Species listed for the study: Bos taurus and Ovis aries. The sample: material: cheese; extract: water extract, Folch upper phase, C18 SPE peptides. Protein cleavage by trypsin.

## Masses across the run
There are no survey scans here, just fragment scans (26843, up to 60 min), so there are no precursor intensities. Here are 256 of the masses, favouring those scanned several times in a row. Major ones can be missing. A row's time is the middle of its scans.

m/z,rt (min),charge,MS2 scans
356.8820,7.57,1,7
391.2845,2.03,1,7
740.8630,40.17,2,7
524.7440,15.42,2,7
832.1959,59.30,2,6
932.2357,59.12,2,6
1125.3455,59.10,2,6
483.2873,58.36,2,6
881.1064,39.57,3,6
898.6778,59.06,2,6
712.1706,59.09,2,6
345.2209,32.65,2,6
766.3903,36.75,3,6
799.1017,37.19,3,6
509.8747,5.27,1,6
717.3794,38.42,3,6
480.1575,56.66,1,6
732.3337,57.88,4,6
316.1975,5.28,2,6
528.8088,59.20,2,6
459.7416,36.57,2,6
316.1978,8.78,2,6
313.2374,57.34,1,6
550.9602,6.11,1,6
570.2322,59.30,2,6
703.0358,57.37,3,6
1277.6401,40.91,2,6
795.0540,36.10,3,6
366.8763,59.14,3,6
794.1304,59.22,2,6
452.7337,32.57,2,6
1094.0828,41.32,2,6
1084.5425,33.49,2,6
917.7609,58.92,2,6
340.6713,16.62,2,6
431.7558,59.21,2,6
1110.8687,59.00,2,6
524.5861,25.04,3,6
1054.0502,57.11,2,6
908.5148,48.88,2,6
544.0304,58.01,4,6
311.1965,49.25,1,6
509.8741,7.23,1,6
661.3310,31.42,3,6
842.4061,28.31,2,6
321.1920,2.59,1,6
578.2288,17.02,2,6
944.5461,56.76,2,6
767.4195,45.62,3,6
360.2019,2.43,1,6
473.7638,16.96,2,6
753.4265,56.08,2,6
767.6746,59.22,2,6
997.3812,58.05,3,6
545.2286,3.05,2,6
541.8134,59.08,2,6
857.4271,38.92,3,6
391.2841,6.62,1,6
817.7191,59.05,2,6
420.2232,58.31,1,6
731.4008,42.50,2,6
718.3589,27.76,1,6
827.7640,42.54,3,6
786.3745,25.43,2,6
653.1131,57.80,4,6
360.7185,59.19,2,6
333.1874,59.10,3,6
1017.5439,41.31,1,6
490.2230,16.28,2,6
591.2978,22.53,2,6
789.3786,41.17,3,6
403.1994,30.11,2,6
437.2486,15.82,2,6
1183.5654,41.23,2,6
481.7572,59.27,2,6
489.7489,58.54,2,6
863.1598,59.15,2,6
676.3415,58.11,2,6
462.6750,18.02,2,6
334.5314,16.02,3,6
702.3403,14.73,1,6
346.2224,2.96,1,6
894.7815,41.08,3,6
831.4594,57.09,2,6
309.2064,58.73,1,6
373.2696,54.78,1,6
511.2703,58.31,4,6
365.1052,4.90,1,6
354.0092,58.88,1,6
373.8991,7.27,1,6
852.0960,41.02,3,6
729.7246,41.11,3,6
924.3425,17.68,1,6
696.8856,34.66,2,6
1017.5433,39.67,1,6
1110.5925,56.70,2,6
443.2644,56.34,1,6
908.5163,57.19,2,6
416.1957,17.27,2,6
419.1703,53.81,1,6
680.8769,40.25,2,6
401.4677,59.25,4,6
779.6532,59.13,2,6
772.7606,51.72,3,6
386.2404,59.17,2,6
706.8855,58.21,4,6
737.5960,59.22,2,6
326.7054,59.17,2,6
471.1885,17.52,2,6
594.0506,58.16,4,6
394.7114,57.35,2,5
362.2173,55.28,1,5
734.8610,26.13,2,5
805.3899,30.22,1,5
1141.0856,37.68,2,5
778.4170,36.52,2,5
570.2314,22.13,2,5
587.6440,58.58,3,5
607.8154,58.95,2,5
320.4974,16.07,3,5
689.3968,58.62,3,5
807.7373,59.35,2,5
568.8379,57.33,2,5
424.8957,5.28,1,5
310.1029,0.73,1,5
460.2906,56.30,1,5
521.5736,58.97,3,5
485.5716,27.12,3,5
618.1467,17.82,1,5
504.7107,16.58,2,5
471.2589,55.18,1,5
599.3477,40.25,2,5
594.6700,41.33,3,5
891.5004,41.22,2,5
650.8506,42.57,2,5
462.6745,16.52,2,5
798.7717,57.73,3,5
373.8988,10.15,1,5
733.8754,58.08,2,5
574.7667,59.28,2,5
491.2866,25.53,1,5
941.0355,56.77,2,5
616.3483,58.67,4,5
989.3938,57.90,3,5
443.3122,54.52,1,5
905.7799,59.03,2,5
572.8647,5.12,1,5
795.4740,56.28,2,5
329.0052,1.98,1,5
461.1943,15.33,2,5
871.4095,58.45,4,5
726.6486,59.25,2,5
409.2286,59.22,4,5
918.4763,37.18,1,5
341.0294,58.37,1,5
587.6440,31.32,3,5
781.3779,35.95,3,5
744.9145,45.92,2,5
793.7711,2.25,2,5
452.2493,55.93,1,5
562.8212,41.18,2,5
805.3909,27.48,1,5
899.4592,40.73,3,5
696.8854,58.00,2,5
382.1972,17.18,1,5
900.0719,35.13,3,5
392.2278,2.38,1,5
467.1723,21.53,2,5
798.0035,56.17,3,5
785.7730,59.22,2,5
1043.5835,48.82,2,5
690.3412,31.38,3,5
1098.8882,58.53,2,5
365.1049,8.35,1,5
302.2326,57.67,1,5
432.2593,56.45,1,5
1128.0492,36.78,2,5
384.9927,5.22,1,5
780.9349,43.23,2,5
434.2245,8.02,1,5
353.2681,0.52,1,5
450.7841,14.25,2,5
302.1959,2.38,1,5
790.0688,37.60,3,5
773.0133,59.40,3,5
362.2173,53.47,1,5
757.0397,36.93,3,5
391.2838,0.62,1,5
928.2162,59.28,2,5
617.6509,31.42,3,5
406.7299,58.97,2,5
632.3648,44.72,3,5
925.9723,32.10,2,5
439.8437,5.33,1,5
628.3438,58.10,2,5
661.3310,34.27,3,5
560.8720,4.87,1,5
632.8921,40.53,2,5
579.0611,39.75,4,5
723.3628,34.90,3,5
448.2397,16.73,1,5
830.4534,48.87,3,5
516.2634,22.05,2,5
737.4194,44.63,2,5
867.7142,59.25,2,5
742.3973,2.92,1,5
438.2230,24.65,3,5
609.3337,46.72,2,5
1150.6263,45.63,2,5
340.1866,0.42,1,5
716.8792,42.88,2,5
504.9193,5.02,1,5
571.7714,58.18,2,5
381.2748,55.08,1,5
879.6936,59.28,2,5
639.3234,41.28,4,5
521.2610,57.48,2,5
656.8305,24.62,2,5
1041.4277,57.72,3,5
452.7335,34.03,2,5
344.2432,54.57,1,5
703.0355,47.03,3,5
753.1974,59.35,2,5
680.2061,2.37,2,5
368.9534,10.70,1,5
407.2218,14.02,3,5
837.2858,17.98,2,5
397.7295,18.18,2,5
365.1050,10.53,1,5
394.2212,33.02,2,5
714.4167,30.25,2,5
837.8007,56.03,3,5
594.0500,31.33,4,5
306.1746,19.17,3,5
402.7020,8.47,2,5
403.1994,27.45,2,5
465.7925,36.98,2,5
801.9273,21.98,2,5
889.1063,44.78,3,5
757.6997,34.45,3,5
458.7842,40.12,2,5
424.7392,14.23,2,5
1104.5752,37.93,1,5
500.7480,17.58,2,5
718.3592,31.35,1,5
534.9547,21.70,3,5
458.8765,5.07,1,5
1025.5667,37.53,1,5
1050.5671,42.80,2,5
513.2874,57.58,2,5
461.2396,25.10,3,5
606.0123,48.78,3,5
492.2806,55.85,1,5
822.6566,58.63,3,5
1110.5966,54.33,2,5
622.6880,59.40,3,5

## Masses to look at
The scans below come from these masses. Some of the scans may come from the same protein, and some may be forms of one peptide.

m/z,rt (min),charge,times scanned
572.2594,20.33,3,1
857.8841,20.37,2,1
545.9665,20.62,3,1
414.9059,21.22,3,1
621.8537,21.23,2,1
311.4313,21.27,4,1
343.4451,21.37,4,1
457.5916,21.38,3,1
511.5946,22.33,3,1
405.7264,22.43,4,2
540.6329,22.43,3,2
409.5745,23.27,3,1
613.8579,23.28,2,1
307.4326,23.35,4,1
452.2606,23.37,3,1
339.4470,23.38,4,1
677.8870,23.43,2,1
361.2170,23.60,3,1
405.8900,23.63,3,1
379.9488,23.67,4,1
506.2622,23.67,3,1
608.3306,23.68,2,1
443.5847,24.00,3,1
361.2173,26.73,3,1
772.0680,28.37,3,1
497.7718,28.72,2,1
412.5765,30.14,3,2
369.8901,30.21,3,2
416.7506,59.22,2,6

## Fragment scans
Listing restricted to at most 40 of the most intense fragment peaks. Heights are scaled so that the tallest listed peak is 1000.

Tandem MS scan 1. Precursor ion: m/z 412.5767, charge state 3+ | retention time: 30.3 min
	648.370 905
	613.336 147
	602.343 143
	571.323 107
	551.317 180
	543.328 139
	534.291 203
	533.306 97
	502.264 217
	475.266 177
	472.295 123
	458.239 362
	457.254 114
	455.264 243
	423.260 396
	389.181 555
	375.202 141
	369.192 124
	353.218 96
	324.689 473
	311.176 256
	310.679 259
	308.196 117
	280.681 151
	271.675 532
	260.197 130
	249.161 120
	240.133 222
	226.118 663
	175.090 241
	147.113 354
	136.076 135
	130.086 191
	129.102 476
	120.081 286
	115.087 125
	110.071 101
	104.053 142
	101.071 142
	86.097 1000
First choice: QKFALPQYLK (confidence 0.99)
Source protein: Alpha-S2-casein (CSN1S2, P02663)
Explained peaks: Imm-L/I = 86.097 | a1 = 101.071 | b2-H2O^2 = 120.081 | y1-H2O = 129.102 | y1-NH3 = 130.086 | Imm-Y = 136.076 | y1 = 147.113 | int PQ = 226.118 | b2-NH3 = 240.133 | y2 = 260.197 | y5^2 = 324.689 | int PQY = 389.181 | y3 = 423.260 | b4-H2O = 457.254 | b4-NH3 = 458.239 | b4 = 475.266 | int LPQY = 502.264 | y4-H2O = 533.306 | y4-NH3 = 534.291 | y4 = 551.317 | b5-NH3 = 571.323 | y5 = 648.370

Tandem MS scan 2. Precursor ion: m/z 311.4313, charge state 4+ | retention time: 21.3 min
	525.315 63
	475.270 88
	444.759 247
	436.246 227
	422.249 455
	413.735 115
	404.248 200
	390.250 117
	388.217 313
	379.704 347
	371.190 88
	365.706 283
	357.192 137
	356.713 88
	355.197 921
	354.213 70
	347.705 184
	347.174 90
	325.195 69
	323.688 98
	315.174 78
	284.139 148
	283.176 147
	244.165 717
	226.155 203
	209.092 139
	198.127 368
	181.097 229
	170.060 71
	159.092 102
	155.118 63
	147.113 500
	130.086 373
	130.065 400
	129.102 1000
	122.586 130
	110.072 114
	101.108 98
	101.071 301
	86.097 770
First choice: KAM[+15.9949]KPWIQPK (confidence 0.99)
Source protein: Alpha-S2-casein (CSN1S2, P02663)
Explained peaks: Imm-L/I = 86.097 | Imm-Q = 101.071 | a1 = 101.108 | y2^2 = 122.586 | y1-H2O = 129.102 | y1-NH3 = 130.086 | y1 = 147.113 | Imm-W = 159.092 | y2-H2O = 226.155 | y2 = 244.165 | b3-CH4SO = 283.176 | int PW = 284.139 | b3 = 347.174 | y3-H2O = 354.213 | y3-NH3 = 355.197 | b6-NH3^2 = 371.190 | b6^2 = 379.704 | b7^2 = 436.246 | b4 = 475.270 | int KPWI = 525.315

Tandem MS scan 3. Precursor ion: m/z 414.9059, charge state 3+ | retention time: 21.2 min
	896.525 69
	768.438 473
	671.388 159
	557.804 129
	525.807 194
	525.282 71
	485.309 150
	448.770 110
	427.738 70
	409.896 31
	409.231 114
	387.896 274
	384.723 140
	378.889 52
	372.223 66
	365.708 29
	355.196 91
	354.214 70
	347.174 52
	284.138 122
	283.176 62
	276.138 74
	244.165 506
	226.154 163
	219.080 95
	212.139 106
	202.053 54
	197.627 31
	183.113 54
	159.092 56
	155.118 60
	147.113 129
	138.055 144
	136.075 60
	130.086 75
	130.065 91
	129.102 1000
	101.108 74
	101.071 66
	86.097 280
Same neutral mass as scan 2, at another charge and at about the same time. Recurring here: that scan's b3, y1 and y2.
First choice: KAM[+15.9949]KPWIQPK (confidence 0.99)
Source protein: Alpha-S2-casein (CSN1S2, P02663)
Explained peaks: Imm-L/I = 86.097 | Imm-Q = 101.071 | a1 = 101.108 | y1-H2O = 129.102 | y1-NH3 = 130.086 | y1 = 147.113 | Imm-W = 159.092 | b2-NH3 = 183.113 | int AM[+15.9949] = 219.080 | y2-H2O = 226.154 | y2 = 244.165 | int M[+15.9949]K = 276.138 | b3-CH4SO = 283.176 | int PW = 284.138 | b3 = 347.174 | y3-H2O = 354.214 | y3-NH3 = 355.196 | y3 = 372.223 | y6^2 = 384.723 | parent-NH3^3 = 409.231 | y7^2 = 448.770 | y4 = 485.309 | int PWIQ = 525.282 | y9-CH4SO^2 = 525.807 | y9^2 = 557.804 | y5 = 671.388 | y6 = 768.438 | y7 = 896.525

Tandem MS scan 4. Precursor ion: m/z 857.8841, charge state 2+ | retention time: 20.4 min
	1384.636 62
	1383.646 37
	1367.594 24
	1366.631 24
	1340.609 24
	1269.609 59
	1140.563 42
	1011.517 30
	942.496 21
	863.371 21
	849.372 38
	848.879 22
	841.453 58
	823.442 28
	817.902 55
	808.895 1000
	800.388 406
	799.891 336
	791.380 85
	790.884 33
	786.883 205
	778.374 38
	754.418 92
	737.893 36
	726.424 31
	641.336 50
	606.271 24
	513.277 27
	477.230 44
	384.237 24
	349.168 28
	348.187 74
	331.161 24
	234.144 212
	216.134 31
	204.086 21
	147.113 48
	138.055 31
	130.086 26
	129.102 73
First choice: LNREQLSTS[+79.9663]EENSK (confidence 0.95)
Source protein: Alpha-S2-casein (CSN1S2, P02663)
Explained peaks: y1-H2O = 129.102 | y1-NH3 = 130.086 | y1 = 147.113 | y2-H2O = 216.134 | y2 = 234.144 | y3-NH3 = 331.161 | y3 = 348.187 | b3 = 384.237 | y4 = 477.230 | b4 = 513.277 | y5 = 606.271 | b5 = 641.336 | a6 = 726.424 | b6 = 754.418 | parent-H3PO4^2 = 808.895 | b7-H2O = 823.442 | b7 = 841.453 | parent-H2O^2 = 848.879 | parent-NH3^2 = 849.372 | y8-H3PO4 = 863.371 | b8 = 942.496 | b9-H3PO4 = 1011.517 | b10-H3PO4 = 1140.563 | b11-H3PO4 = 1269.609 | b11 = 1367.594 | b12-H3PO4 = 1383.646

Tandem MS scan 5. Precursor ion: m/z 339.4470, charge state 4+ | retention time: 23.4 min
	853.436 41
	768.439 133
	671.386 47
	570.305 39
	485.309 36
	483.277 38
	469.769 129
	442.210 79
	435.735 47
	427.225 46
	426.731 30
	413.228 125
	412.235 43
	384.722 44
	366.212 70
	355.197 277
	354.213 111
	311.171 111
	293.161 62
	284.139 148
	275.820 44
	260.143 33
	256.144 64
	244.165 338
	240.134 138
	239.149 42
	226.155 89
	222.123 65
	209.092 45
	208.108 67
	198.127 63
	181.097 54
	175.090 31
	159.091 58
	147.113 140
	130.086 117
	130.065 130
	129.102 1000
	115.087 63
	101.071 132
Relative to scan 2, the neutral mass is about 112.06 Da heavier. Shared peaks include scan 2's y1 and y2. Moved by the same mass, divided by the ion's charge: scan 2's b6^2 to 435.735 (b7^2 here).
First choice: QKAMKPWIQPK (confidence 0.99)
Source protein: Alpha-S2-casein (CSN1S2, P02663)
Explained peaks: a1 = 101.071 | y1-H2O = 129.102 | y1-NH3 = 130.086 | y1 = 147.113 | Imm-W = 159.091 | y2-H2O = 226.155 | b2-H2O = 239.149 | b2-NH3 = 240.134 | y2 = 244.165 | int PW-CO = 256.144 | int MK = 260.143 | int PW = 284.139 | b3-NH3 = 311.171 | y3-H2O = 354.213 | y3-NH3 = 355.197 | y6^2 = 384.722 | int KPW = 412.235 | b7-H2O^2 = 426.731 | b7-NH3^2 = 427.225 | b7^2 = 435.735 | b4-NH3 = 442.210 | b8-H2O^2 = 483.277 | y4 = 485.309 | b5-NH3 = 570.305 | y5 = 671.386 | y6 = 768.439 | b7-NH3 = 853.436

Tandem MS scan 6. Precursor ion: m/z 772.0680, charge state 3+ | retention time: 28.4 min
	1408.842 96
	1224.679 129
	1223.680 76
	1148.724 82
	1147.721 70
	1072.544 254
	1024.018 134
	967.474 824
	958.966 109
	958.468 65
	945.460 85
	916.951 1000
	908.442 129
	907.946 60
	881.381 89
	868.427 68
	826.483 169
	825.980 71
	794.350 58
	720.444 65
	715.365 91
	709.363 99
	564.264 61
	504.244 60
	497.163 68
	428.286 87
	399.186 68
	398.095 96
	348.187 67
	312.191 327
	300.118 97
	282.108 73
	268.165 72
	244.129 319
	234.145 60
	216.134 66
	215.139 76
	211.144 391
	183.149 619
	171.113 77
First choice: AVPITPTLNREQLSTSEENSK (confidence 0.90)
Source protein: Alpha-S2-casein (CSN1S2, P02663)
Explained peaks: b2 = 171.113 | int PI-CO = 183.149 | int PI = 211.144 | int IT = 215.139 | y2-H2O = 216.134 | y2 = 234.145 | b3 = 268.165 | int PIT = 312.191 | y3 = 348.187 | y19^3 = 715.365 | y7 = 794.350 | y15^2 = 868.427 | y8 = 881.381 | y16-H2O^2 = 907.946 | y16-NH3^2 = 908.442 | y16^2 = 916.951 | y17-H2O^2 = 958.468 | y17-NH3^2 = 958.966 | y17^2 = 967.474 | y18^2 = 1024.018 | y19^2 = 1072.544

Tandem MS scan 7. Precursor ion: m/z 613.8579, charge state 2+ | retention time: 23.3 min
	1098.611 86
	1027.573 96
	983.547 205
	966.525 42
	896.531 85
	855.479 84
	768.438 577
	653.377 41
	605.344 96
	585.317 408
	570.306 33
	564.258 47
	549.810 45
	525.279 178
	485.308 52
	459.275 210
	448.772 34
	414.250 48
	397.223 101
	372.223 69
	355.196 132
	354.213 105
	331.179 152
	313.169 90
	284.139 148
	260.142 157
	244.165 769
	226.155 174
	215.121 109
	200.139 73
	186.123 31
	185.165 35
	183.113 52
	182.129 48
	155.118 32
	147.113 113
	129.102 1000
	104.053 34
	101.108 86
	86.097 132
Compared with scan 3, the neutral mass is about 15.99 Da lighter. The peaks in common include that scan's y1, y2, y3, y4, y6, y7 and y7^2. Moved by the same mass, divided by the ion's charge: that scan's b3 to 331.179, y9^2 to 549.810.
First choice: KAMKPWIQPK (confidence 0.99)
Source protein: Alpha-S2-casein (CSN1S2, P02663)
Explained peaks: Imm-L/I = 86.097 | a1 = 101.108 | Imm-M = 104.053 | y1-H2O = 129.102 | y1 = 147.113 | b2-H2O = 182.129 | b2-NH3 = 183.113 | b2 = 200.139 | y2-H2O = 226.155 | y2 = 244.165 | int MK = 260.142 | int PW = 284.139 | b3-H2O = 313.169 | b3 = 331.179 | y3-H2O = 354.213 | y3-NH3 = 355.196 | y3 = 372.223 | int PWI = 397.223 | y7^2 = 448.772 | b4 = 459.275 | y4 = 485.308 | int PWIQ = 525.279 | y9^2 = 549.810 | parent-NH3^2 = 605.344 | y6 = 768.438 | y7 = 896.531 | b8-NH3 = 966.525 | b8 = 983.547 | y8 = 1027.573 | y9 = 1098.611

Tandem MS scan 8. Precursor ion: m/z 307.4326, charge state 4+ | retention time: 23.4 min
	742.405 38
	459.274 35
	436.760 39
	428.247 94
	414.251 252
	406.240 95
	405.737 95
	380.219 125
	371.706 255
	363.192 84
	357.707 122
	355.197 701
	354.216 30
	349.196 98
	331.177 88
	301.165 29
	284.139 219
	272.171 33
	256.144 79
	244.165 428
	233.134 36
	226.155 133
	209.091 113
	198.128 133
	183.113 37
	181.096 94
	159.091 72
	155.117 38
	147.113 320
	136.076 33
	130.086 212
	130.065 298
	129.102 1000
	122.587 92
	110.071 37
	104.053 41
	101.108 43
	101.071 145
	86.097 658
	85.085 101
Same neutral mass as scan 7, in a different charge state and at about the same time. The peaks in common include scan 7's b3, b4, y1 and y2.
First choice: KAMKPWIQPK (confidence 0.99)
Source protein: Alpha-S2-casein (CSN1S2, P02663)
Explained peaks: Imm-L/I = 86.097 | Imm-Q = 101.071 | a1 = 101.108 | Imm-M = 104.053 | y2^2 = 122.587 | y1-H2O = 129.102 | y1-NH3 = 130.086 | y1 = 147.113 | Imm-W = 159.091 | b2-NH3 = 183.113 | y2-H2O = 226.155 | y2 = 244.165 | int PW-CO = 256.144 | int PW = 284.139 | b3 = 331.177 | y3-NH3 = 355.197 | b6-NH3^2 = 363.192 | b6^2 = 371.706 | b7^2 = 428.247 | b4 = 459.274 | b6 = 742.405

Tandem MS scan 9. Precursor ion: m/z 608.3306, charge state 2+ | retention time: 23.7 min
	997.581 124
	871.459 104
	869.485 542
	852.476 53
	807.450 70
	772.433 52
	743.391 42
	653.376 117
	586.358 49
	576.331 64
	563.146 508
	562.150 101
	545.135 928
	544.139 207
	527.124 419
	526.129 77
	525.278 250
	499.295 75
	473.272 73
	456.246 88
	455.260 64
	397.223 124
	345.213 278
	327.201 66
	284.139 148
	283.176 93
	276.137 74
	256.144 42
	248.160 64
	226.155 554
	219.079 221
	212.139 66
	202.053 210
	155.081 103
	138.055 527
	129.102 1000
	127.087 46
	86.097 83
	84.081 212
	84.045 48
First choice: AM[+15.9949]KPWIQPKT (confidence 0.99)
Source protein: Alpha-S2-casein (CSN1S2, P02663)
Explained peaks: Imm-Q-NH3 = 84.045 | Imm-K-NH3 = 84.081 | Imm-L/I = 86.097 | b2-CH4SO = 155.081 | b2 = 219.079 | y2 = 248.160 | b3-CH4SO = 283.176 | y3-H2O = 327.201 | y3 = 345.213 | int PWI = 397.223 | y4-H2O = 455.260 | y4-NH3 = 456.246 | y4 = 473.272 | y8^2 = 499.295 | int PWIQ = 525.278 | parent-CH4SO^2 = 576.331 | y5 = 586.358 | b6 = 743.391 | y6 = 772.433 | b7-CH4SO = 807.450 | y7 = 869.485 | y8 = 997.581

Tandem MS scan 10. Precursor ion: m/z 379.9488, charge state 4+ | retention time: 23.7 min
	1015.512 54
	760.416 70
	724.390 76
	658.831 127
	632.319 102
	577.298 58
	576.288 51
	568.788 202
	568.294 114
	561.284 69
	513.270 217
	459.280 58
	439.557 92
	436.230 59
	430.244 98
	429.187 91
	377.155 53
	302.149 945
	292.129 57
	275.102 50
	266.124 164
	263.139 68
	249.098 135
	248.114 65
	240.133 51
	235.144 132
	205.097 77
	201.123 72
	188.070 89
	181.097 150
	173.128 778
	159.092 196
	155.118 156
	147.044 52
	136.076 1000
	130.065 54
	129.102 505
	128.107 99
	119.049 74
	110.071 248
First choice: TVYQHQKAMKPW (confidence 0.99)
Source protein: Alpha-S2-casein (CSN1S2, P02663)
Explained peaks: Imm-H = 110.071 | Imm-Y = 136.076 | Imm-W = 159.092 | a2 = 173.128 | b2 = 201.123 | y1 = 205.097 | int VY-CO = 235.144 | int VY = 263.139 | int QH = 266.124 | int YQ = 292.129 | y2 = 302.149 | int YQH = 429.187 | y3 = 430.244 | y7-NH3^2 = 436.230 | y10^3 = 439.557 | y8^2 = 513.270 | y4 = 561.284 | y9-NH3^2 = 568.788 | y9^2 = 577.298 | y5 = 632.319 | y10^2 = 658.831 | y6 = 760.416

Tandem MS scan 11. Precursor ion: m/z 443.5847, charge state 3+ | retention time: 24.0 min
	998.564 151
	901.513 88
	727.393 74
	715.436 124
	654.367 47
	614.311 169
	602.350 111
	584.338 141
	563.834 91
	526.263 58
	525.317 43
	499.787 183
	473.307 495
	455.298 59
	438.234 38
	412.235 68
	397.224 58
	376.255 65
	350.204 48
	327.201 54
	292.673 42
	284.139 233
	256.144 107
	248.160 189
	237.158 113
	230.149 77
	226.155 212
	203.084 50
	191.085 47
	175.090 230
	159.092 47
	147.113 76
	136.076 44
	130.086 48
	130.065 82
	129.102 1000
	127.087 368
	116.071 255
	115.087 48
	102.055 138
First choice: AMKPWIQ[+0.9840]PKTK (confidence 0.99)
Source protein: Alpha-S2-casein (CSN1S2, P02663)
Explained peaks: y2-NH3^2 = 116.071 | y1-H2O = 129.102 | y1-NH3 = 130.086 | y1 = 147.113 | Imm-W = 159.092 | a2 = 175.090 | b2 = 203.084 | int KP = 226.155 | y2-H2O = 230.149 | y4^2 = 237.158 | y2 = 248.160 | int PW-CO = 256.144 | int PW = 284.139 | y5-H2O^2 = 292.673 | int PKT = 327.201 | y3 = 376.255 | int PWI = 397.224 | int KPW = 412.235 | y4-H2O = 455.298 | y4 = 473.307 | y8^2 = 499.787 | int KPWI = 525.317 | int PWIQ[+0.9840] = 526.263 | y9^2 = 563.834 | y5-H2O = 584.338 | y5 = 602.350 | b5 = 614.311 | y6 = 715.436 | b6 = 727.393 | y7 = 901.513 | y8 = 998.564

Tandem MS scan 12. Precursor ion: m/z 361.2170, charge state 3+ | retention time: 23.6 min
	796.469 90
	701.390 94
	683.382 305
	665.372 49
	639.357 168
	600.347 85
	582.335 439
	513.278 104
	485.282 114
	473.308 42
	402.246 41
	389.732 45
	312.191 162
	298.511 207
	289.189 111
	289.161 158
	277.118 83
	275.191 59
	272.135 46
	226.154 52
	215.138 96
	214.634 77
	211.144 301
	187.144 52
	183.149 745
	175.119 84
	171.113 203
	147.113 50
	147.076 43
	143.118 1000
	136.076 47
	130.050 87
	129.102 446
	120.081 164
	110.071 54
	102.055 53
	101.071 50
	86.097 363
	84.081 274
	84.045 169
First choice: AVPITPTLNR (confidence 0.99)
Source protein: Alpha-S2-casein (CSN1S2, P02663)
Explained peaks: Imm-L/I = 86.097 | a2 = 143.118 | b2 = 171.113 | y1 = 175.119 | int PI-CO = 183.149 | int IT-CO = 187.144 | int PI = 211.144 | int IT = 215.138 | y2-NH3 = 272.135 | y2 = 289.161 | int PIT = 312.191 | y3 = 402.246 | y4-H2O = 485.282 | y5-H2O = 582.335 | y5 = 600.347 | y6-H2O = 683.382 | y6 = 701.390 | y7-H2O = 796.469

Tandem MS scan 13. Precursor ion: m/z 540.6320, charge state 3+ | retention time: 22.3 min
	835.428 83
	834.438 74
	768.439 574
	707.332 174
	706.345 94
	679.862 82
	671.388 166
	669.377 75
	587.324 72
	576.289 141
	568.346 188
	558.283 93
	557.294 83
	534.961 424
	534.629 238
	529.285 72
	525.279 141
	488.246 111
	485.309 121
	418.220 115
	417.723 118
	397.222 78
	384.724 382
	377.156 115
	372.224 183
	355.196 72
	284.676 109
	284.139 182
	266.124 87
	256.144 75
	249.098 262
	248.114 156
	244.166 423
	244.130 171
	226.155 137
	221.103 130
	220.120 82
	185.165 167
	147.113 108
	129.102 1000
Against scan 5, the neutral mass is about 265.12 Da heavier. The peaks in common include that scan's y1, y2, y4, y5, y6 and y6^2.
First choice: QHQKAMKPWIQPK (confidence 0.99)
Source protein: Alpha-S2-casein (CSN1S2, P02663)
Explained peaks: y1-H2O = 129.102 | y1 = 147.113 | y2-H2O = 226.155 | y2 = 244.166 | b2-H2O = 248.114 | b2-NH3 = 249.098 | int PW-CO = 256.144 | b2 = 266.124 | int PW = 284.139 | y3-NH3 = 355.196 | y3 = 372.224 | b3-NH3 = 377.156 | y6^2 = 384.724 | int PWI = 397.222 | b7-H2O^2 = 417.723 | b7-NH3^2 = 418.220 | y4 = 485.309 | int PWIQ = 525.279 | parent-H2O^3 = 534.629 | parent-NH3^3 = 534.961 | b5-NH3 = 576.289 | y11-NH3^2 = 669.377 | y5 = 671.388 | b11-H2O^2 = 679.862 | b6-H2O = 706.345 | b6-NH3 = 707.332 | y6 = 768.439 | b7-H2O = 834.438 | b7-NH3 = 835.428

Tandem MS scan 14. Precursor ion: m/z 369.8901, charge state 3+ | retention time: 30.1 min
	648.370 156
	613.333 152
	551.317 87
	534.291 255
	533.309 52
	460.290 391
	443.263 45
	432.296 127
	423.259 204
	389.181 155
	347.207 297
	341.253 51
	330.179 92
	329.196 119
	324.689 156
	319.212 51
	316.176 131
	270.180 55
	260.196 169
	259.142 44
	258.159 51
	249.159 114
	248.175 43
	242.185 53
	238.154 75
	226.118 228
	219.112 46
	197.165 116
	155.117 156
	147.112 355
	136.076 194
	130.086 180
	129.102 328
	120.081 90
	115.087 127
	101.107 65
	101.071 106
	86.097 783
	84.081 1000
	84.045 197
Relative to scan 1, this peptide measures about 128.06 Da lighter. The peaks in common include scan 1's y1, y2, y3, y4, y5 and y5^2. Moved by the same mass: that scan's b4 to 347.207 (b3 here).
First choice: KFALPQYLK (confidence 0.99)
Source protein: Alpha-S2-casein (CSN1S2, P02663)
Explained peaks: Imm-Q-NH3 = 84.045 | Imm-K-NH3 = 84.081 | Imm-L/I = 86.097 | Imm-Q = 101.071 | a1 = 101.107 | Imm-F = 120.081 | y1-H2O = 129.102 | y1-NH3 = 130.086 | Imm-Y = 136.076 | y1 = 147.112 | int FA = 219.112 | int PQ = 226.118 | y2-H2O = 242.185 | a2 = 248.175 | b2-H2O = 258.159 | b2-NH3 = 259.142 | y2 = 260.196 | y5-NH3^2 = 316.176 | a3 = 319.212 | y5^2 = 324.689 | b3-H2O = 329.196 | b3-NH3 = 330.179 | b3 = 347.207 | int PQY = 389.181 | y3 = 423.259 | a4 = 432.296 | b4-NH3 = 443.263 | b4 = 460.290 | y4-H2O = 533.309 | y4-NH3 = 534.291 | y4 = 551.317 | y5 = 648.370

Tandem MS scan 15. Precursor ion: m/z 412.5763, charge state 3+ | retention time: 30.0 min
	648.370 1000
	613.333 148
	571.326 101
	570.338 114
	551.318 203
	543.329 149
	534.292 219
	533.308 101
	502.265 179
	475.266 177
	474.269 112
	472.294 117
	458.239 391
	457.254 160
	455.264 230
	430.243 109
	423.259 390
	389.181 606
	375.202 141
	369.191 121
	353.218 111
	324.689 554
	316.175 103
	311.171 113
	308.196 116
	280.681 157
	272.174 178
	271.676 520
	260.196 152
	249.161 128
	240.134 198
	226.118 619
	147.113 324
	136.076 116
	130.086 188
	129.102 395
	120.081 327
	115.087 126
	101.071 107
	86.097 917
Same precursor as scan 1 and at about the same time. Shared peaks include scan 1's b4, y1, y2, y3, y4, y5 and y5^2.
First choice: QKFALPQYLK (confidence 0.99)
Source protein: Alpha-S2-casein (CSN1S2, P02663)
Explained peaks: Imm-L/I = 86.097 | a1 = 101.071 | b2-H2O^2 = 120.081 | y1-H2O = 129.102 | y1-NH3 = 130.086 | Imm-Y = 136.076 | y1 = 147.113 | int PQ = 226.118 | b2-NH3 = 240.134 | y2 = 260.196 | y5-NH3^2 = 316.175 | y5^2 = 324.689 | int PQY = 389.181 | y3 = 423.259 | b4-H2O = 457.254 | b4-NH3 = 458.239 | b4 = 475.266 | int LPQY = 502.265 | y4-H2O = 533.308 | y4-NH3 = 534.292 | y4 = 551.318 | b5-H2O = 570.338 | b5-NH3 = 571.326 | y5 = 648.370

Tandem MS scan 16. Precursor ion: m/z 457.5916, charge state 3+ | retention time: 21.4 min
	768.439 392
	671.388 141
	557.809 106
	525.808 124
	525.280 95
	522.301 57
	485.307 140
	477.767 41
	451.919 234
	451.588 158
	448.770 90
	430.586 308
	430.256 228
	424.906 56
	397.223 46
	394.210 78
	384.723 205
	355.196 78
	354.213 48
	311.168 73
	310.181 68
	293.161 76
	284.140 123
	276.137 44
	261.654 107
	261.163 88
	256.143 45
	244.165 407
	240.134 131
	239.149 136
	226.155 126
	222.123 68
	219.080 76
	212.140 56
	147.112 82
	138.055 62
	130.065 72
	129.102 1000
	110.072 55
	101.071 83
Compared with scan 5, this peptide measures about 15.99 Da heavier. The peaks in common include scan 5's y1, y2, y4, y5, y6 and y6^2.
First choice: QKAM[+15.9949]KPWIQPK (confidence 0.99)
Source protein: Alpha-S2-casein (CSN1S2, P02663)
Explained peaks: a1 = 101.071 | y1-H2O = 129.102 | y1 = 147.112 | int AM[+15.9949] = 219.080 | y2-H2O = 226.155 | b2-H2O = 239.149 | b2-NH3 = 240.134 | y2 = 244.165 | int PW-CO = 256.143 | int M[+15.9949]K = 276.137 | int PW = 284.140 | b5-H2O^2 = 293.161 | b3-NH3 = 311.168 | y3-H2O = 354.213 | y3-NH3 = 355.196 | y6^2 = 384.723 | int PWI = 397.223 | y7^2 = 448.770 | parent-H2O^3 = 451.588 | parent-NH3^3 = 451.919 | y4 = 485.307 | int PWIQ = 525.280 | y9-CH4SO^2 = 525.808 | y9^2 = 557.809 | y5 = 671.388 | y6 = 768.439

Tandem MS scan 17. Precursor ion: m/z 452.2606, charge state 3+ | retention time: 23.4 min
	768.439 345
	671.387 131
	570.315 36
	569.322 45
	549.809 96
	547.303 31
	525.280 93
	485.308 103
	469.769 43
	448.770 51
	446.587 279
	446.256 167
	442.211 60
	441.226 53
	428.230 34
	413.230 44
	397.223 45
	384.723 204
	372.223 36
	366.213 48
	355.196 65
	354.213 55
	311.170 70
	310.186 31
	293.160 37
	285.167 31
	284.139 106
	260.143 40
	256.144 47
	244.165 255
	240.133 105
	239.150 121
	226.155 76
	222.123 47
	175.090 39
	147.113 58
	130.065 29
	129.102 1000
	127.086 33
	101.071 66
Same neutral mass as scan 5, in a different charge state and at about the same time. Recurring here: that scan's y1, y2, y4, y5, y6 and y6^2.
First choice: QKAMKPWIQPK (confidence 0.99)
Source protein: Alpha-S2-casein (CSN1S2, P02663)
Explained peaks: a1 = 101.071 | y1-H2O = 129.102 | y1 = 147.113 | y2-H2O = 226.155 | b2-H2O = 239.150 | b2-NH3 = 240.133 | y2 = 244.165 | int PW-CO = 256.144 | int MK = 260.143 | int PW = 284.139 | b5-H2O^2 = 285.167 | b3-H2O = 310.186 | b3-NH3 = 311.170 | y3-H2O = 354.213 | y3-NH3 = 355.196 | y3 = 372.223 | y6^2 = 384.723 | int PWI = 397.223 | int WIQ = 428.230 | b4-H2O = 441.226 | b4-NH3 = 442.211 | parent-H2O^3 = 446.256 | parent-NH3^3 = 446.587 | y7^2 = 448.770 | y4 = 485.308 | int PWIQ = 525.280 | b9-H2O^2 = 547.303 | y9^2 = 549.809 | b5-H2O = 569.322 | y5 = 671.387 | y6 = 768.439

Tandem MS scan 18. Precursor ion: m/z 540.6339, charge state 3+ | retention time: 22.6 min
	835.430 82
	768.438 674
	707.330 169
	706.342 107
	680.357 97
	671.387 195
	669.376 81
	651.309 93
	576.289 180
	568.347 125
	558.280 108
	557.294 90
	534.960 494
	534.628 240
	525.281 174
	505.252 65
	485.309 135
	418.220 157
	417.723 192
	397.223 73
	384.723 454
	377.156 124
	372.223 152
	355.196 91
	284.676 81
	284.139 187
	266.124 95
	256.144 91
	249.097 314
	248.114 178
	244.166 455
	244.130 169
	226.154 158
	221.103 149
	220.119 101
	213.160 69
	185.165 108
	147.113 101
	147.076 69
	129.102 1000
Same precursor as scan 13 and at about the same time. The peaks in common include scan 13's b2, y1, y2, y3, y4, y5, y6 and y6^2.
First choice: QHQKAMKPWIQPK (confidence 0.99)
Source protein: Alpha-S2-casein (CSN1S2, P02663)
Explained peaks: y1-H2O = 129.102 | y1 = 147.113 | y2-H2O = 226.154 | y2 = 244.166 | b2-H2O = 248.114 | b2-NH3 = 249.097 | int PW-CO = 256.144 | b2 = 266.124 | int PW = 284.139 | y3-NH3 = 355.196 | y3 = 372.223 | b3-NH3 = 377.156 | y6^2 = 384.723 | int PWI = 397.223 | b7-H2O^2 = 417.723 | b7-NH3^2 = 418.220 | y4 = 485.309 | b4-NH3 = 505.252 | int PWIQ = 525.281 | parent-H2O^3 = 534.628 | parent-NH3^3 = 534.960 | b5-NH3 = 576.289 | y11-NH3^2 = 669.376 | y5 = 671.387 | b11-NH3^2 = 680.357 | b6-H2O = 706.342 | b6-NH3 = 707.330 | y6 = 768.438 | b7-NH3 = 835.430

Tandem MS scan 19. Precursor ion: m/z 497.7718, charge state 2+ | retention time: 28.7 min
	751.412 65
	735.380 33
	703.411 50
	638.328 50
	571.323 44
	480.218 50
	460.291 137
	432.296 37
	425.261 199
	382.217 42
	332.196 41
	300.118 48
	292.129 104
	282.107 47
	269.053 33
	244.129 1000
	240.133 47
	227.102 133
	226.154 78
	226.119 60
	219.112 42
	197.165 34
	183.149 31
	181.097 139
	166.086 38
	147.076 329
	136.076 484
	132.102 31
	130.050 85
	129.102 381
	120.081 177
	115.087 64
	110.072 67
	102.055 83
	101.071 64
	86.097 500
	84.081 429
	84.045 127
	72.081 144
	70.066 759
First choice: YQKFALPQ (confidence 0.95)
Source protein: Alpha-S2-casein (CSN1S2, P02663)
Explained peaks: Imm-P = 70.066 | Imm-Q-NH3 = 84.045 | Imm-K-NH3 = 84.081 | Imm-L/I = 86.097 | Imm-Q = 101.071 | Imm-F = 120.081 | y1-NH3 = 130.050 | Imm-Y = 136.076 | y1 = 147.076 | int FA = 219.112 | y2-H2O = 226.119 | y2-NH3 = 227.102 | y2 = 244.129 | b2 = 292.129 | int FAL = 332.196 | int KFAL = 460.291 | b5 = 638.328 | y6 = 703.411 | b6 = 751.412

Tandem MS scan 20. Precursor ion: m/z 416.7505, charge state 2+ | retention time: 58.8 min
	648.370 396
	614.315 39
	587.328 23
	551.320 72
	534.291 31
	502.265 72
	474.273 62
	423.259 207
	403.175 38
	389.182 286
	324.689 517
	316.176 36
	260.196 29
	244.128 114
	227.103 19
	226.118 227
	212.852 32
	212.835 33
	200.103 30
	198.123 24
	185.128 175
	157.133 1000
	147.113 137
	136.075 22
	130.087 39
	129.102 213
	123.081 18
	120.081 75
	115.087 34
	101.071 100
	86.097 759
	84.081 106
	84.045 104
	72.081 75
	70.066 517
Compared with scan 14, this peptide measures about 275.16 Da lighter. The peaks in common include scan 14's y1, y2, y3, y4, y5 and y5^2. Shifted by that mass: that scan's b4 to 185.128 (b2 here).
First choice: ALPQYLK (confidence 0.99)
Source protein: Alpha-S2-casein (CSN1S2, P02663)
Explained peaks: Imm-P = 70.066 | Imm-Q-NH3 = 84.045 | Imm-K-NH3 = 84.081 | Imm-L/I = 86.097 | Imm-Q = 101.071 | y1-H2O = 129.102 | y1-NH3 = 130.087 | Imm-Y = 136.075 | y1 = 147.113 | a2 = 157.133 | b2 = 185.128 | int PQ-CO = 198.123 | int PQ = 226.118 | y2 = 260.196 | y5-NH3^2 = 316.176 | y5^2 = 324.689 | int PQY = 389.182 | y3 = 423.259 | int LPQY = 502.265 | y4-NH3 = 534.291 | y4 = 551.320 | y5 = 648.370

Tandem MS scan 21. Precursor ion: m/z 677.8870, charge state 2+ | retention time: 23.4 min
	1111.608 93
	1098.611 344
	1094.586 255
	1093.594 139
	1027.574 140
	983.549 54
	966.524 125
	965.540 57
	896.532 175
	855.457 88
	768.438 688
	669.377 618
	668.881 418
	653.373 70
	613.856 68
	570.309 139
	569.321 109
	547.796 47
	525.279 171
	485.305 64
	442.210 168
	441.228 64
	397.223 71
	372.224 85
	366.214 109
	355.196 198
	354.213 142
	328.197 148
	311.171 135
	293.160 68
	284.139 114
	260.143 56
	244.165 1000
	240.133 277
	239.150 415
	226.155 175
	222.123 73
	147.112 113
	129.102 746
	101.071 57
Same neutral mass as scan 17, in a different charge state and at about the same time. The peaks in common include scan 17's y1, y2, y3, y4 and y6.
First choice: QKAMKPWIQPK (confidence 0.99)
Source protein: Alpha-S2-casein (CSN1S2, P02663)
Explained peaks: a1 = 101.071 | y1-H2O = 129.102 | y1 = 147.112 | y2-H2O = 226.155 | b2-H2O = 239.150 | b2-NH3 = 240.133 | y2 = 244.165 | int MK = 260.143 | int PW = 284.139 | b3-NH3 = 311.171 | b3 = 328.197 | y3-H2O = 354.213 | y3-NH3 = 355.196 | y3 = 372.224 | int PWI = 397.223 | b4-H2O = 441.228 | b4-NH3 = 442.210 | y4 = 485.305 | int PWIQ = 525.279 | b9-NH3^2 = 547.796 | b5-H2O = 569.321 | b5-NH3 = 570.309 | y10^2 = 613.856 | parent-H2O^2 = 668.881 | parent-NH3^2 = 669.377 | y6 = 768.438 | y7 = 896.532 | b8-H2O = 965.540 | b8-NH3 = 966.524 | b8 = 983.549 | y8 = 1027.574 | b9-H2O = 1093.594 | b9-NH3 = 1094.586 | y9 = 1098.611 | b9 = 1111.608

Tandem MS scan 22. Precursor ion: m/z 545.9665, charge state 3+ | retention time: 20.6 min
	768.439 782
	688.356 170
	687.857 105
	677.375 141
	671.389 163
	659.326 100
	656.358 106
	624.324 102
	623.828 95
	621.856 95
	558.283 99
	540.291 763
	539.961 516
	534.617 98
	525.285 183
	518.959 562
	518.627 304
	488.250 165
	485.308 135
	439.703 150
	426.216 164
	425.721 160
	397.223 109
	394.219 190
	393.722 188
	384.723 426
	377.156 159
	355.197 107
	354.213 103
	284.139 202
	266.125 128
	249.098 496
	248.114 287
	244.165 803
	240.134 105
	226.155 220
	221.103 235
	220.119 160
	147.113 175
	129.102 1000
Relative to scan 18, the neutral mass is about 16.00 Da heavier. Recurring here: scan 18's b2, y1, y2, y4, y5, y6 and y6^2.
First choice: QHQKAM[+15.9949]KPWIQPK (confidence 0.99)
Source protein: Alpha-S2-casein (CSN1S2, P02663)
Explained peaks: y1-H2O = 129.102 | y1 = 147.113 | y2-H2O = 226.155 | y2 = 244.165 | b2-H2O = 248.114 | b2-NH3 = 249.098 | b2 = 266.125 | int PW = 284.139 | y3-H2O = 354.213 | y3-NH3 = 355.197 | b3-NH3 = 377.156 | y6^2 = 384.723 | int HQK = 394.219 | int PWI = 397.223 | b7-H2O^2 = 425.721 | b7-NH3^2 = 426.216 | y4 = 485.308 | int PWIQ = 525.285 | parent-H2O^3 = 539.961 | parent-NH3^3 = 540.291 | y10^2 = 621.856 | b10-H2O^2 = 623.828 | b10-NH3^2 = 624.324 | y5 = 671.389 | y11-NH3^2 = 677.375 | b11-H2O^2 = 687.857 | b11-NH3^2 = 688.356 | y6 = 768.439

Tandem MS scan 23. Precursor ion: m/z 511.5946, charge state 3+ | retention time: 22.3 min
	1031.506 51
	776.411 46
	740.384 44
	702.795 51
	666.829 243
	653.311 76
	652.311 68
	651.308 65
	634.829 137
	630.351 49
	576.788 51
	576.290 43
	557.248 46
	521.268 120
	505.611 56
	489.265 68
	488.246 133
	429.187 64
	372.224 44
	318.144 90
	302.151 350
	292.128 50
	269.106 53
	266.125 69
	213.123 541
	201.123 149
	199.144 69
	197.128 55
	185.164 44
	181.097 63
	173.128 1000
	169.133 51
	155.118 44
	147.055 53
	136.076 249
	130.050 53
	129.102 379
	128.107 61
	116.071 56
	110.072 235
Compared with scan 10, the neutral mass is about 16.00 Da heavier. The peaks in common include that scan's b2 and y2. Shifted by that mass, divided by the ion's charge: that scan's y6 to 776.411, y8^2 to 521.268, y10^2 to 666.829.
First choice: TVYQHQKAM[+15.9949]KPW (confidence 0.60)
Source protein: Alpha-S2-casein (CSN1S2, P02663), if the peptide is right
Explained peaks: Imm-H = 110.072 | Imm-Y = 136.076 | a2 = 173.128 | b2 = 201.123 | int QH = 266.125 | int YQ = 292.128 | y2 = 302.151 | int YQH = 429.187 | y8^2 = 521.268 | int YQHQ = 557.248 | y9-NH3^2 = 576.788 | y10-CH4SO^2 = 634.829 | y10^2 = 666.829 | y6 = 776.411

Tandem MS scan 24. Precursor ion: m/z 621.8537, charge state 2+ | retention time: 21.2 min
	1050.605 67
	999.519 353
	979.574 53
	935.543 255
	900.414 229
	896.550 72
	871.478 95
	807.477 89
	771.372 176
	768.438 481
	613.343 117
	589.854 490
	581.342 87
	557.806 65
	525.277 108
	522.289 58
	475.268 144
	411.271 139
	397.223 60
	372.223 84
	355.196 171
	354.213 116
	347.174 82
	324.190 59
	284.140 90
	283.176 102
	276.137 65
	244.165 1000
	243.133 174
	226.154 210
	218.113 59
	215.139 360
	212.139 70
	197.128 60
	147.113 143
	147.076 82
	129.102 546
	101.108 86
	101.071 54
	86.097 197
The same neutral mass as scan 3, at another charge and at about the same time. Shared peaks include scan 3's b3, y1, y2, y3, y6 and y9^2.
First choice: KAM[+15.9949]KPWIQPK (confidence 0.99)
Source protein: Alpha-S2-casein (CSN1S2, P02663)
Explained peaks: Imm-L/I = 86.097 | Imm-Q = 101.071 | a1 = 101.108 | y1-H2O = 129.102 | y1 = 147.113 | y2-H2O = 226.154 | y2 = 244.165 | int M[+15.9949]K = 276.137 | b3-CH4SO = 283.176 | int PW = 284.140 | b3 = 347.174 | y3-H2O = 354.213 | y3-NH3 = 355.196 | y3 = 372.223 | int PWI = 397.223 | b4-CH4SO = 411.271 | b4 = 475.268 | y8^2 = 522.289 | int PWIQ = 525.277 | y9^2 = 557.806 | parent-CH4SO^2 = 589.854 | parent-NH3^2 = 613.343 | y6 = 768.438 | b7 = 871.478 | b8-CH4SO = 935.543 | y8-CH4SO = 979.574 | y9-CH4SO = 1050.605

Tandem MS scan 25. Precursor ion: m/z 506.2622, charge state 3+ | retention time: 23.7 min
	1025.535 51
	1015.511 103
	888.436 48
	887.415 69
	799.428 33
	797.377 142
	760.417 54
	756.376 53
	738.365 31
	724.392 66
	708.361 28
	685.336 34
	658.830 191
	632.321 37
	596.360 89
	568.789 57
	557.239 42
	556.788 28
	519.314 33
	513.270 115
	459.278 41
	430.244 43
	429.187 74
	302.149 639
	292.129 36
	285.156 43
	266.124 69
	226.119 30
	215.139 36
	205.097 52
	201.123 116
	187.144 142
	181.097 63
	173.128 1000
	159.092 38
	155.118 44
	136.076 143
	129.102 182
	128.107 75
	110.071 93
Same neutral mass as scan 10, in a different charge state and at about the same time. Recurring here: scan 10's b2, y1, y2, y3, y5, y6, y8^2 and y10^2.
First choice: TVYQHQKAMKPW (confidence 0.99)
Source protein: Alpha-S2-casein (CSN1S2, P02663)
Explained peaks: Imm-H = 110.071 | Imm-Y = 136.076 | Imm-W = 159.092 | a2 = 173.128 | b2 = 201.123 | y1 = 205.097 | int QH = 266.124 | int YQ = 292.129 | y2 = 302.149 | int YQH = 429.187 | y3 = 430.244 | y8^2 = 513.270 | y9-NH3^2 = 568.789 | y5 = 632.321 | y10^2 = 658.830 | y11^2 = 708.361 | y6 = 760.417 | y8 = 1025.535

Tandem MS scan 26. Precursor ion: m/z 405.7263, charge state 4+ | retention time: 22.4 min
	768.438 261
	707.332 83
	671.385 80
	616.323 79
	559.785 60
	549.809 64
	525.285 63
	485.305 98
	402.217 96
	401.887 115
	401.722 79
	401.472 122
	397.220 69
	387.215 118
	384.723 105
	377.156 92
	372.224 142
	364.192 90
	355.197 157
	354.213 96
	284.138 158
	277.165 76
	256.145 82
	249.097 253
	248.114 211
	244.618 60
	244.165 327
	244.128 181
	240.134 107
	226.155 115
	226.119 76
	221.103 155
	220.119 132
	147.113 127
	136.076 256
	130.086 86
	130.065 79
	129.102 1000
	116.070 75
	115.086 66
The same neutral mass as scan 13, in a different charge state and at about the same time. The peaks in common include that scan's y1, y2, y3, y4, y5, y6 and y6^2.
First choice: QHQKAMKPWIQPK (confidence 0.99)
Source protein: Alpha-S2-casein (CSN1S2, P02663)
Explained peaks: y1-H2O = 129.102 | y1-NH3 = 130.086 | y1 = 147.113 | int QP = 226.119 | y2-H2O = 226.155 | y2 = 244.165 | b2-H2O = 248.114 | b2-NH3 = 249.097 | int PW-CO = 256.145 | int PW = 284.138 | y3-H2O = 354.213 | y3-NH3 = 355.197 | y3 = 372.224 | b3-NH3 = 377.156 | y6^2 = 384.723 | int PWI = 397.220 | parent-NH3^4 = 401.472 | parent-NH3^4+i = 401.722 | y4 = 485.305 | int PWIQ = 525.285 | y9^2 = 549.809 | b9-NH3^2 = 559.785 | b10-NH3^2 = 616.323 | y5 = 671.385 | b6-NH3 = 707.332 | y6 = 768.438

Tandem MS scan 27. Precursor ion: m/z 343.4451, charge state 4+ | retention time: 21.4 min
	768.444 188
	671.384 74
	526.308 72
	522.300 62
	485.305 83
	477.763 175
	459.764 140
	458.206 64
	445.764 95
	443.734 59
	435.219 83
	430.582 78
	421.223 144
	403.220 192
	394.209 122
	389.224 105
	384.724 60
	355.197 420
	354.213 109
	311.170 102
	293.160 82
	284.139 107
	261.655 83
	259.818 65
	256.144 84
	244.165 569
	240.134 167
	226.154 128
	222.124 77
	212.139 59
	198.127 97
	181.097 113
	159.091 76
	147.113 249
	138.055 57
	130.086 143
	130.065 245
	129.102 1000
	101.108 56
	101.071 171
The same neutral mass as scan 16, in a different charge state and at about the same time. Recurring here: that scan's y1, y2, y4, y5, y6 and y6^2.
First choice: QKAM[+15.9949]KPWIQPK (confidence 0.99)
Source protein: Alpha-S2-casein (CSN1S2, P02663)
Explained peaks: a1 = 101.071 | Imm-K = 101.108 | y1-H2O = 129.102 | y1-NH3 = 130.086 | y1 = 147.113 | Imm-W = 159.091 | y2-H2O = 226.154 | b2-NH3 = 240.134 | y2 = 244.165 | int PW-CO = 256.144 | int PW = 284.139 | b5-H2O^2 = 293.160 | b3-NH3 = 311.170 | y3-H2O = 354.213 | y3-NH3 = 355.197 | y6^2 = 384.724 | b7-NH3^2 = 435.219 | b7^2 = 443.734 | b4-NH3 = 458.206 | y4 = 485.305 | y5 = 671.384 | y6 = 768.444

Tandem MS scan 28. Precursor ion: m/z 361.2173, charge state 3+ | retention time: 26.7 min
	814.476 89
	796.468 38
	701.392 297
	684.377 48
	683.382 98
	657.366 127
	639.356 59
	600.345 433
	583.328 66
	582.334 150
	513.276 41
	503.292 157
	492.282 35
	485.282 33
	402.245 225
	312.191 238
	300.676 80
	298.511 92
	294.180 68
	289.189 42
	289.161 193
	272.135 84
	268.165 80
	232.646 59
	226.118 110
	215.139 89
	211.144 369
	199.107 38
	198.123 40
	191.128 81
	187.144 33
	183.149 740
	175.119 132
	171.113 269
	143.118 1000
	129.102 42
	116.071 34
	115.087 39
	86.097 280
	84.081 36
The same precursor as scan 12, but 3 min later. Recurring here: that scan's b2, y1, y2, y3, y5 and y6.
First choice: AVPITPTLNR (confidence 0.99)
Source protein: Alpha-S2-casein (CSN1S2, P02663)
Explained peaks: Imm-L/I = 86.097 | a2 = 143.118 | b2 = 171.113 | y1 = 175.119 | int PI-CO = 183.149 | int IT-CO = 187.144 | int TP = 199.107 | int PI = 211.144 | int IT = 215.139 | b3 = 268.165 | y2-NH3 = 272.135 | y2 = 289.161 | int PIT-H2O = 294.180 | y5^2 = 300.676 | int PIT = 312.191 | y3 = 402.245 | y4-H2O = 485.282 | y4 = 503.292 | y5-H2O = 582.334 | y5 = 600.345 | y6-H2O = 683.382 | y6 = 701.392 | y7-H2O = 796.468 | y7 = 814.476

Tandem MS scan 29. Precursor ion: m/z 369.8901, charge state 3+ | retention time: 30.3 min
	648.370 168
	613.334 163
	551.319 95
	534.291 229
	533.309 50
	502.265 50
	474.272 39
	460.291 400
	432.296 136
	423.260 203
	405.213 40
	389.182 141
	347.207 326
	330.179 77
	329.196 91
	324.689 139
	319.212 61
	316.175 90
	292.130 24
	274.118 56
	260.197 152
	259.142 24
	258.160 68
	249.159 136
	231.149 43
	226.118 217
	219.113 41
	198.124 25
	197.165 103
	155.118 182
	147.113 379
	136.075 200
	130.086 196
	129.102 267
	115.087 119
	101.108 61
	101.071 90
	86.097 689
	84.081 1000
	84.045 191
Same precursor as scan 14 and at about the same time. The peaks in common include that scan's b3, b4, y1, y2, y3, y4, y5 and y5^2.
First choice: KFALPQYLK (confidence 0.99)
Source protein: Alpha-S2-casein (CSN1S2, P02663)
Explained peaks: Imm-Q-NH3 = 84.045 | Imm-K-NH3 = 84.081 | Imm-L/I = 86.097 | Imm-Q = 101.071 | a1 = 101.108 | y1-H2O = 129.102 | y1-NH3 = 130.086 | Imm-Y = 136.075 | y1 = 147.113 | int PQ-CO = 198.124 | int FA = 219.113 | int PQ = 226.118 | b2-H2O = 258.160 | b2-NH3 = 259.142 | y2 = 260.197 | int QY = 292.130 | y5-NH3^2 = 316.175 | a3 = 319.212 | y5^2 = 324.689 | b3-H2O = 329.196 | b3-NH3 = 330.179 | b3 = 347.207 | int PQY = 389.182 | int QYL = 405.213 | y3 = 423.260 | a4 = 432.296 | b4 = 460.291 | int LPQY = 502.265 | y4-H2O = 533.309 | y4-NH3 = 534.291 | y4 = 551.319 | y5 = 648.370

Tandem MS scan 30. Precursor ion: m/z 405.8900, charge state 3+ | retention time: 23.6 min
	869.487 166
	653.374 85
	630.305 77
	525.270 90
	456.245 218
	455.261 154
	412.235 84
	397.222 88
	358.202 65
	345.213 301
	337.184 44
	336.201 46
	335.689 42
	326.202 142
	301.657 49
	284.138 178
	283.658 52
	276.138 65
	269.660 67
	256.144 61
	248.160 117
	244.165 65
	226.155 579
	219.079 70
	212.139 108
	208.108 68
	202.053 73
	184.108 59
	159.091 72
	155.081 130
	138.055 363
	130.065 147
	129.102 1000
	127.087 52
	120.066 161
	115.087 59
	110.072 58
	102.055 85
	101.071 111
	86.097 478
Same neutral mass as scan 9, in a different charge state and at about the same time. The peaks in common include that scan's b2, y2, y3 and y7.
First choice: AM[+15.9949]KPWIQPKT (confidence 0.99)
Source protein: Alpha-S2-casein (CSN1S2, P02663)
Explained peaks: Imm-L/I = 86.097 | Imm-Q = 101.071 | y1-H2O = 102.055 | y1 = 120.066 | b2-CH4SO = 155.081 | Imm-W = 159.091 | b2 = 219.079 | y2 = 248.160 | y3 = 345.213 | int PWI = 397.222 | int KPW = 412.235 | y4-H2O = 455.261 | y4-NH3 = 456.245 | b5 = 630.305 | y7 = 869.487

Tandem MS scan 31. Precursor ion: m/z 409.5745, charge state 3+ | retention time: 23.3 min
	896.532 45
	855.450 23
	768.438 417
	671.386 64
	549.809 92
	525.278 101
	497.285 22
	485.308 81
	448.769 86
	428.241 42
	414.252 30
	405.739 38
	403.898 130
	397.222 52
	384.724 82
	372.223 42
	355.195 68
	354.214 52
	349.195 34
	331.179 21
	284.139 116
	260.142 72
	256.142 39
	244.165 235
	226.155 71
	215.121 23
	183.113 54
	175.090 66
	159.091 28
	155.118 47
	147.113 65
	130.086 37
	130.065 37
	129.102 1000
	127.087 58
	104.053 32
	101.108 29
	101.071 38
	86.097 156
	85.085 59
The same neutral mass as scan 8, in a different charge state and at about the same time. The peaks in common include scan 8's b3, y1 and y2.
First choice: KAMKPWIQPK (confidence 0.99)
Source protein: Alpha-S2-casein (CSN1S2, P02663)
Explained peaks: Imm-L/I = 86.097 | Imm-Q = 101.071 | a1 = 101.108 | Imm-M = 104.053 | y1-H2O = 129.102 | y1-NH3 = 130.086 | y1 = 147.113 | Imm-W = 159.091 | b2-NH3 = 183.113 | y2-H2O = 226.155 | y2 = 244.165 | int PW-CO = 256.142 | int MK = 260.142 | int PW = 284.139 | b3 = 331.179 | y3-H2O = 354.214 | y3-NH3 = 355.195 | y3 = 372.223 | y6^2 = 384.724 | int PWI = 397.222 | parent-NH3^3 = 403.898 | y7^2 = 448.769 | y4 = 485.308 | int PWIQ = 525.278 | y9^2 = 549.809 | y5 = 671.386 | y6 = 768.438 | y7 = 896.532

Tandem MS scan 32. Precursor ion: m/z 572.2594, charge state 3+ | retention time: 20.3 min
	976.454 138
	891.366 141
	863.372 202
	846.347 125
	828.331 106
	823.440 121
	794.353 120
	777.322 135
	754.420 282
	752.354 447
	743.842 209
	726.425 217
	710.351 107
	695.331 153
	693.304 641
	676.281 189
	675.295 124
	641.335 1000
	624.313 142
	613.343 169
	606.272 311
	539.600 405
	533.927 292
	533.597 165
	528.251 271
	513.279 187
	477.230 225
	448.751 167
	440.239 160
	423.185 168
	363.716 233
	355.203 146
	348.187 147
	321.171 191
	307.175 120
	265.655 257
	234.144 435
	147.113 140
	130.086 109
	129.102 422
The same neutral mass as scan 4, at another charge and at about the same time. A modification may sit on another residue here, which would move the fragments between the two sites. The peaks in common include that scan's b4, b5, b6, y1, y2, y3, y4 and y5.
First choice: LNREQLS[+79.9663]TSEENSK (confidence 0.99)
Source protein: Alpha-S2-casein (CSN1S2, P02663)
Explained peaks: y1-H2O = 129.102 | y1-NH3 = 130.086 | y1 = 147.113 | y2 = 234.144 | b5^2 = 321.171 | y3 = 348.187 | y4 = 477.230 | b4 = 513.279 | int NREQ = 528.251 | parent-H3PO4^3 = 539.600 | y5 = 606.272 | a5 = 613.343 | b5-NH3 = 624.313 | b5 = 641.335 | y6-H2O = 675.295 | y6-NH3 = 676.281 | y6 = 693.304 | y12-H3PO4^2 = 695.331 | a6 = 726.425 | y13-H3PO4^2 = 752.354 | b6 = 754.420 | y7-NH3 = 777.322 | y7 = 794.353 | b7-H3PO4 = 823.440 | y8-H3PO4 = 863.372 | y9-H3PO4 = 976.454

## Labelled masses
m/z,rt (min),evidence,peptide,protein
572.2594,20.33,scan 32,LNREQLS[+79.9663]TSEENSK,CSN1S2
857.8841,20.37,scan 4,LNREQLSTS[+79.9663]EENSK,CSN1S2
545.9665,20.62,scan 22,QHQKAM[+15.9949]KPWIQPK,CSN1S2
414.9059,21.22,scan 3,KAM[+15.9949]KPWIQPK,CSN1S2
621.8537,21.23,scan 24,KAM[+15.9949]KPWIQPK,CSN1S2
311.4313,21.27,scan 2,KAM[+15.9949]KPWIQPK,CSN1S2
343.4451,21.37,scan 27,QKAM[+15.9949]KPWIQPK,CSN1S2
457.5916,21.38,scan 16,QKAM[+15.9949]KPWIQPK,CSN1S2
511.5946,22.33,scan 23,TVYQHQKAM[+15.9949]KPW (uncertain),"CSN1S2, if the peptide is right"
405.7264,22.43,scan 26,QHQKAMKPWIQPK,CSN1S2
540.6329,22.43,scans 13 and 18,QHQKAMKPWIQPK,CSN1S2
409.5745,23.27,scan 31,KAMKPWIQPK,CSN1S2
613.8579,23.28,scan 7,KAMKPWIQPK,CSN1S2
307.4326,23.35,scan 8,KAMKPWIQPK,CSN1S2
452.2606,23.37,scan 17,QKAMKPWIQPK,CSN1S2
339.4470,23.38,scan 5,QKAMKPWIQPK,CSN1S2
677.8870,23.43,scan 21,QKAMKPWIQPK,CSN1S2
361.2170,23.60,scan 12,AVPITPTLNR,CSN1S2
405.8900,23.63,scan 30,AM[+15.9949]KPWIQPKT,CSN1S2
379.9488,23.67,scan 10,TVYQHQKAMKPW,CSN1S2
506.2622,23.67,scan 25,TVYQHQKAMKPW,CSN1S2
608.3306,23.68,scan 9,AM[+15.9949]KPWIQPKT,CSN1S2
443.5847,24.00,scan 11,AMKPWIQ[+0.9840]PKTK,CSN1S2
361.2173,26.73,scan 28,AVPITPTLNR,CSN1S2
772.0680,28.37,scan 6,AVPITPTLNREQLSTSEENSK,CSN1S2
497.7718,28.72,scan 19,YQKFALPQ,CSN1S2
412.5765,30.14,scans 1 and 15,QKFALPQYLK,CSN1S2
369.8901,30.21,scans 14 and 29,KFALPQYLK,CSN1S2
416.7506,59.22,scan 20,ALPQYLK,CSN1S2

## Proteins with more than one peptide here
- Scans 1, 2, 3, 4, 5, 6, 7, 8, 9, 10, 11, 12, 13, 14, 15, 16, 17, 18, 19, 20, 21, 22, 24, 25, 26, 27, 28, 29, 30, 31 and 32: 13 peptides of Alpha-S2-casein (CSN1S2, P02663). These scans cover residues 131-151 and 186-214 of its 222 residues. Scan 23 may belong here too.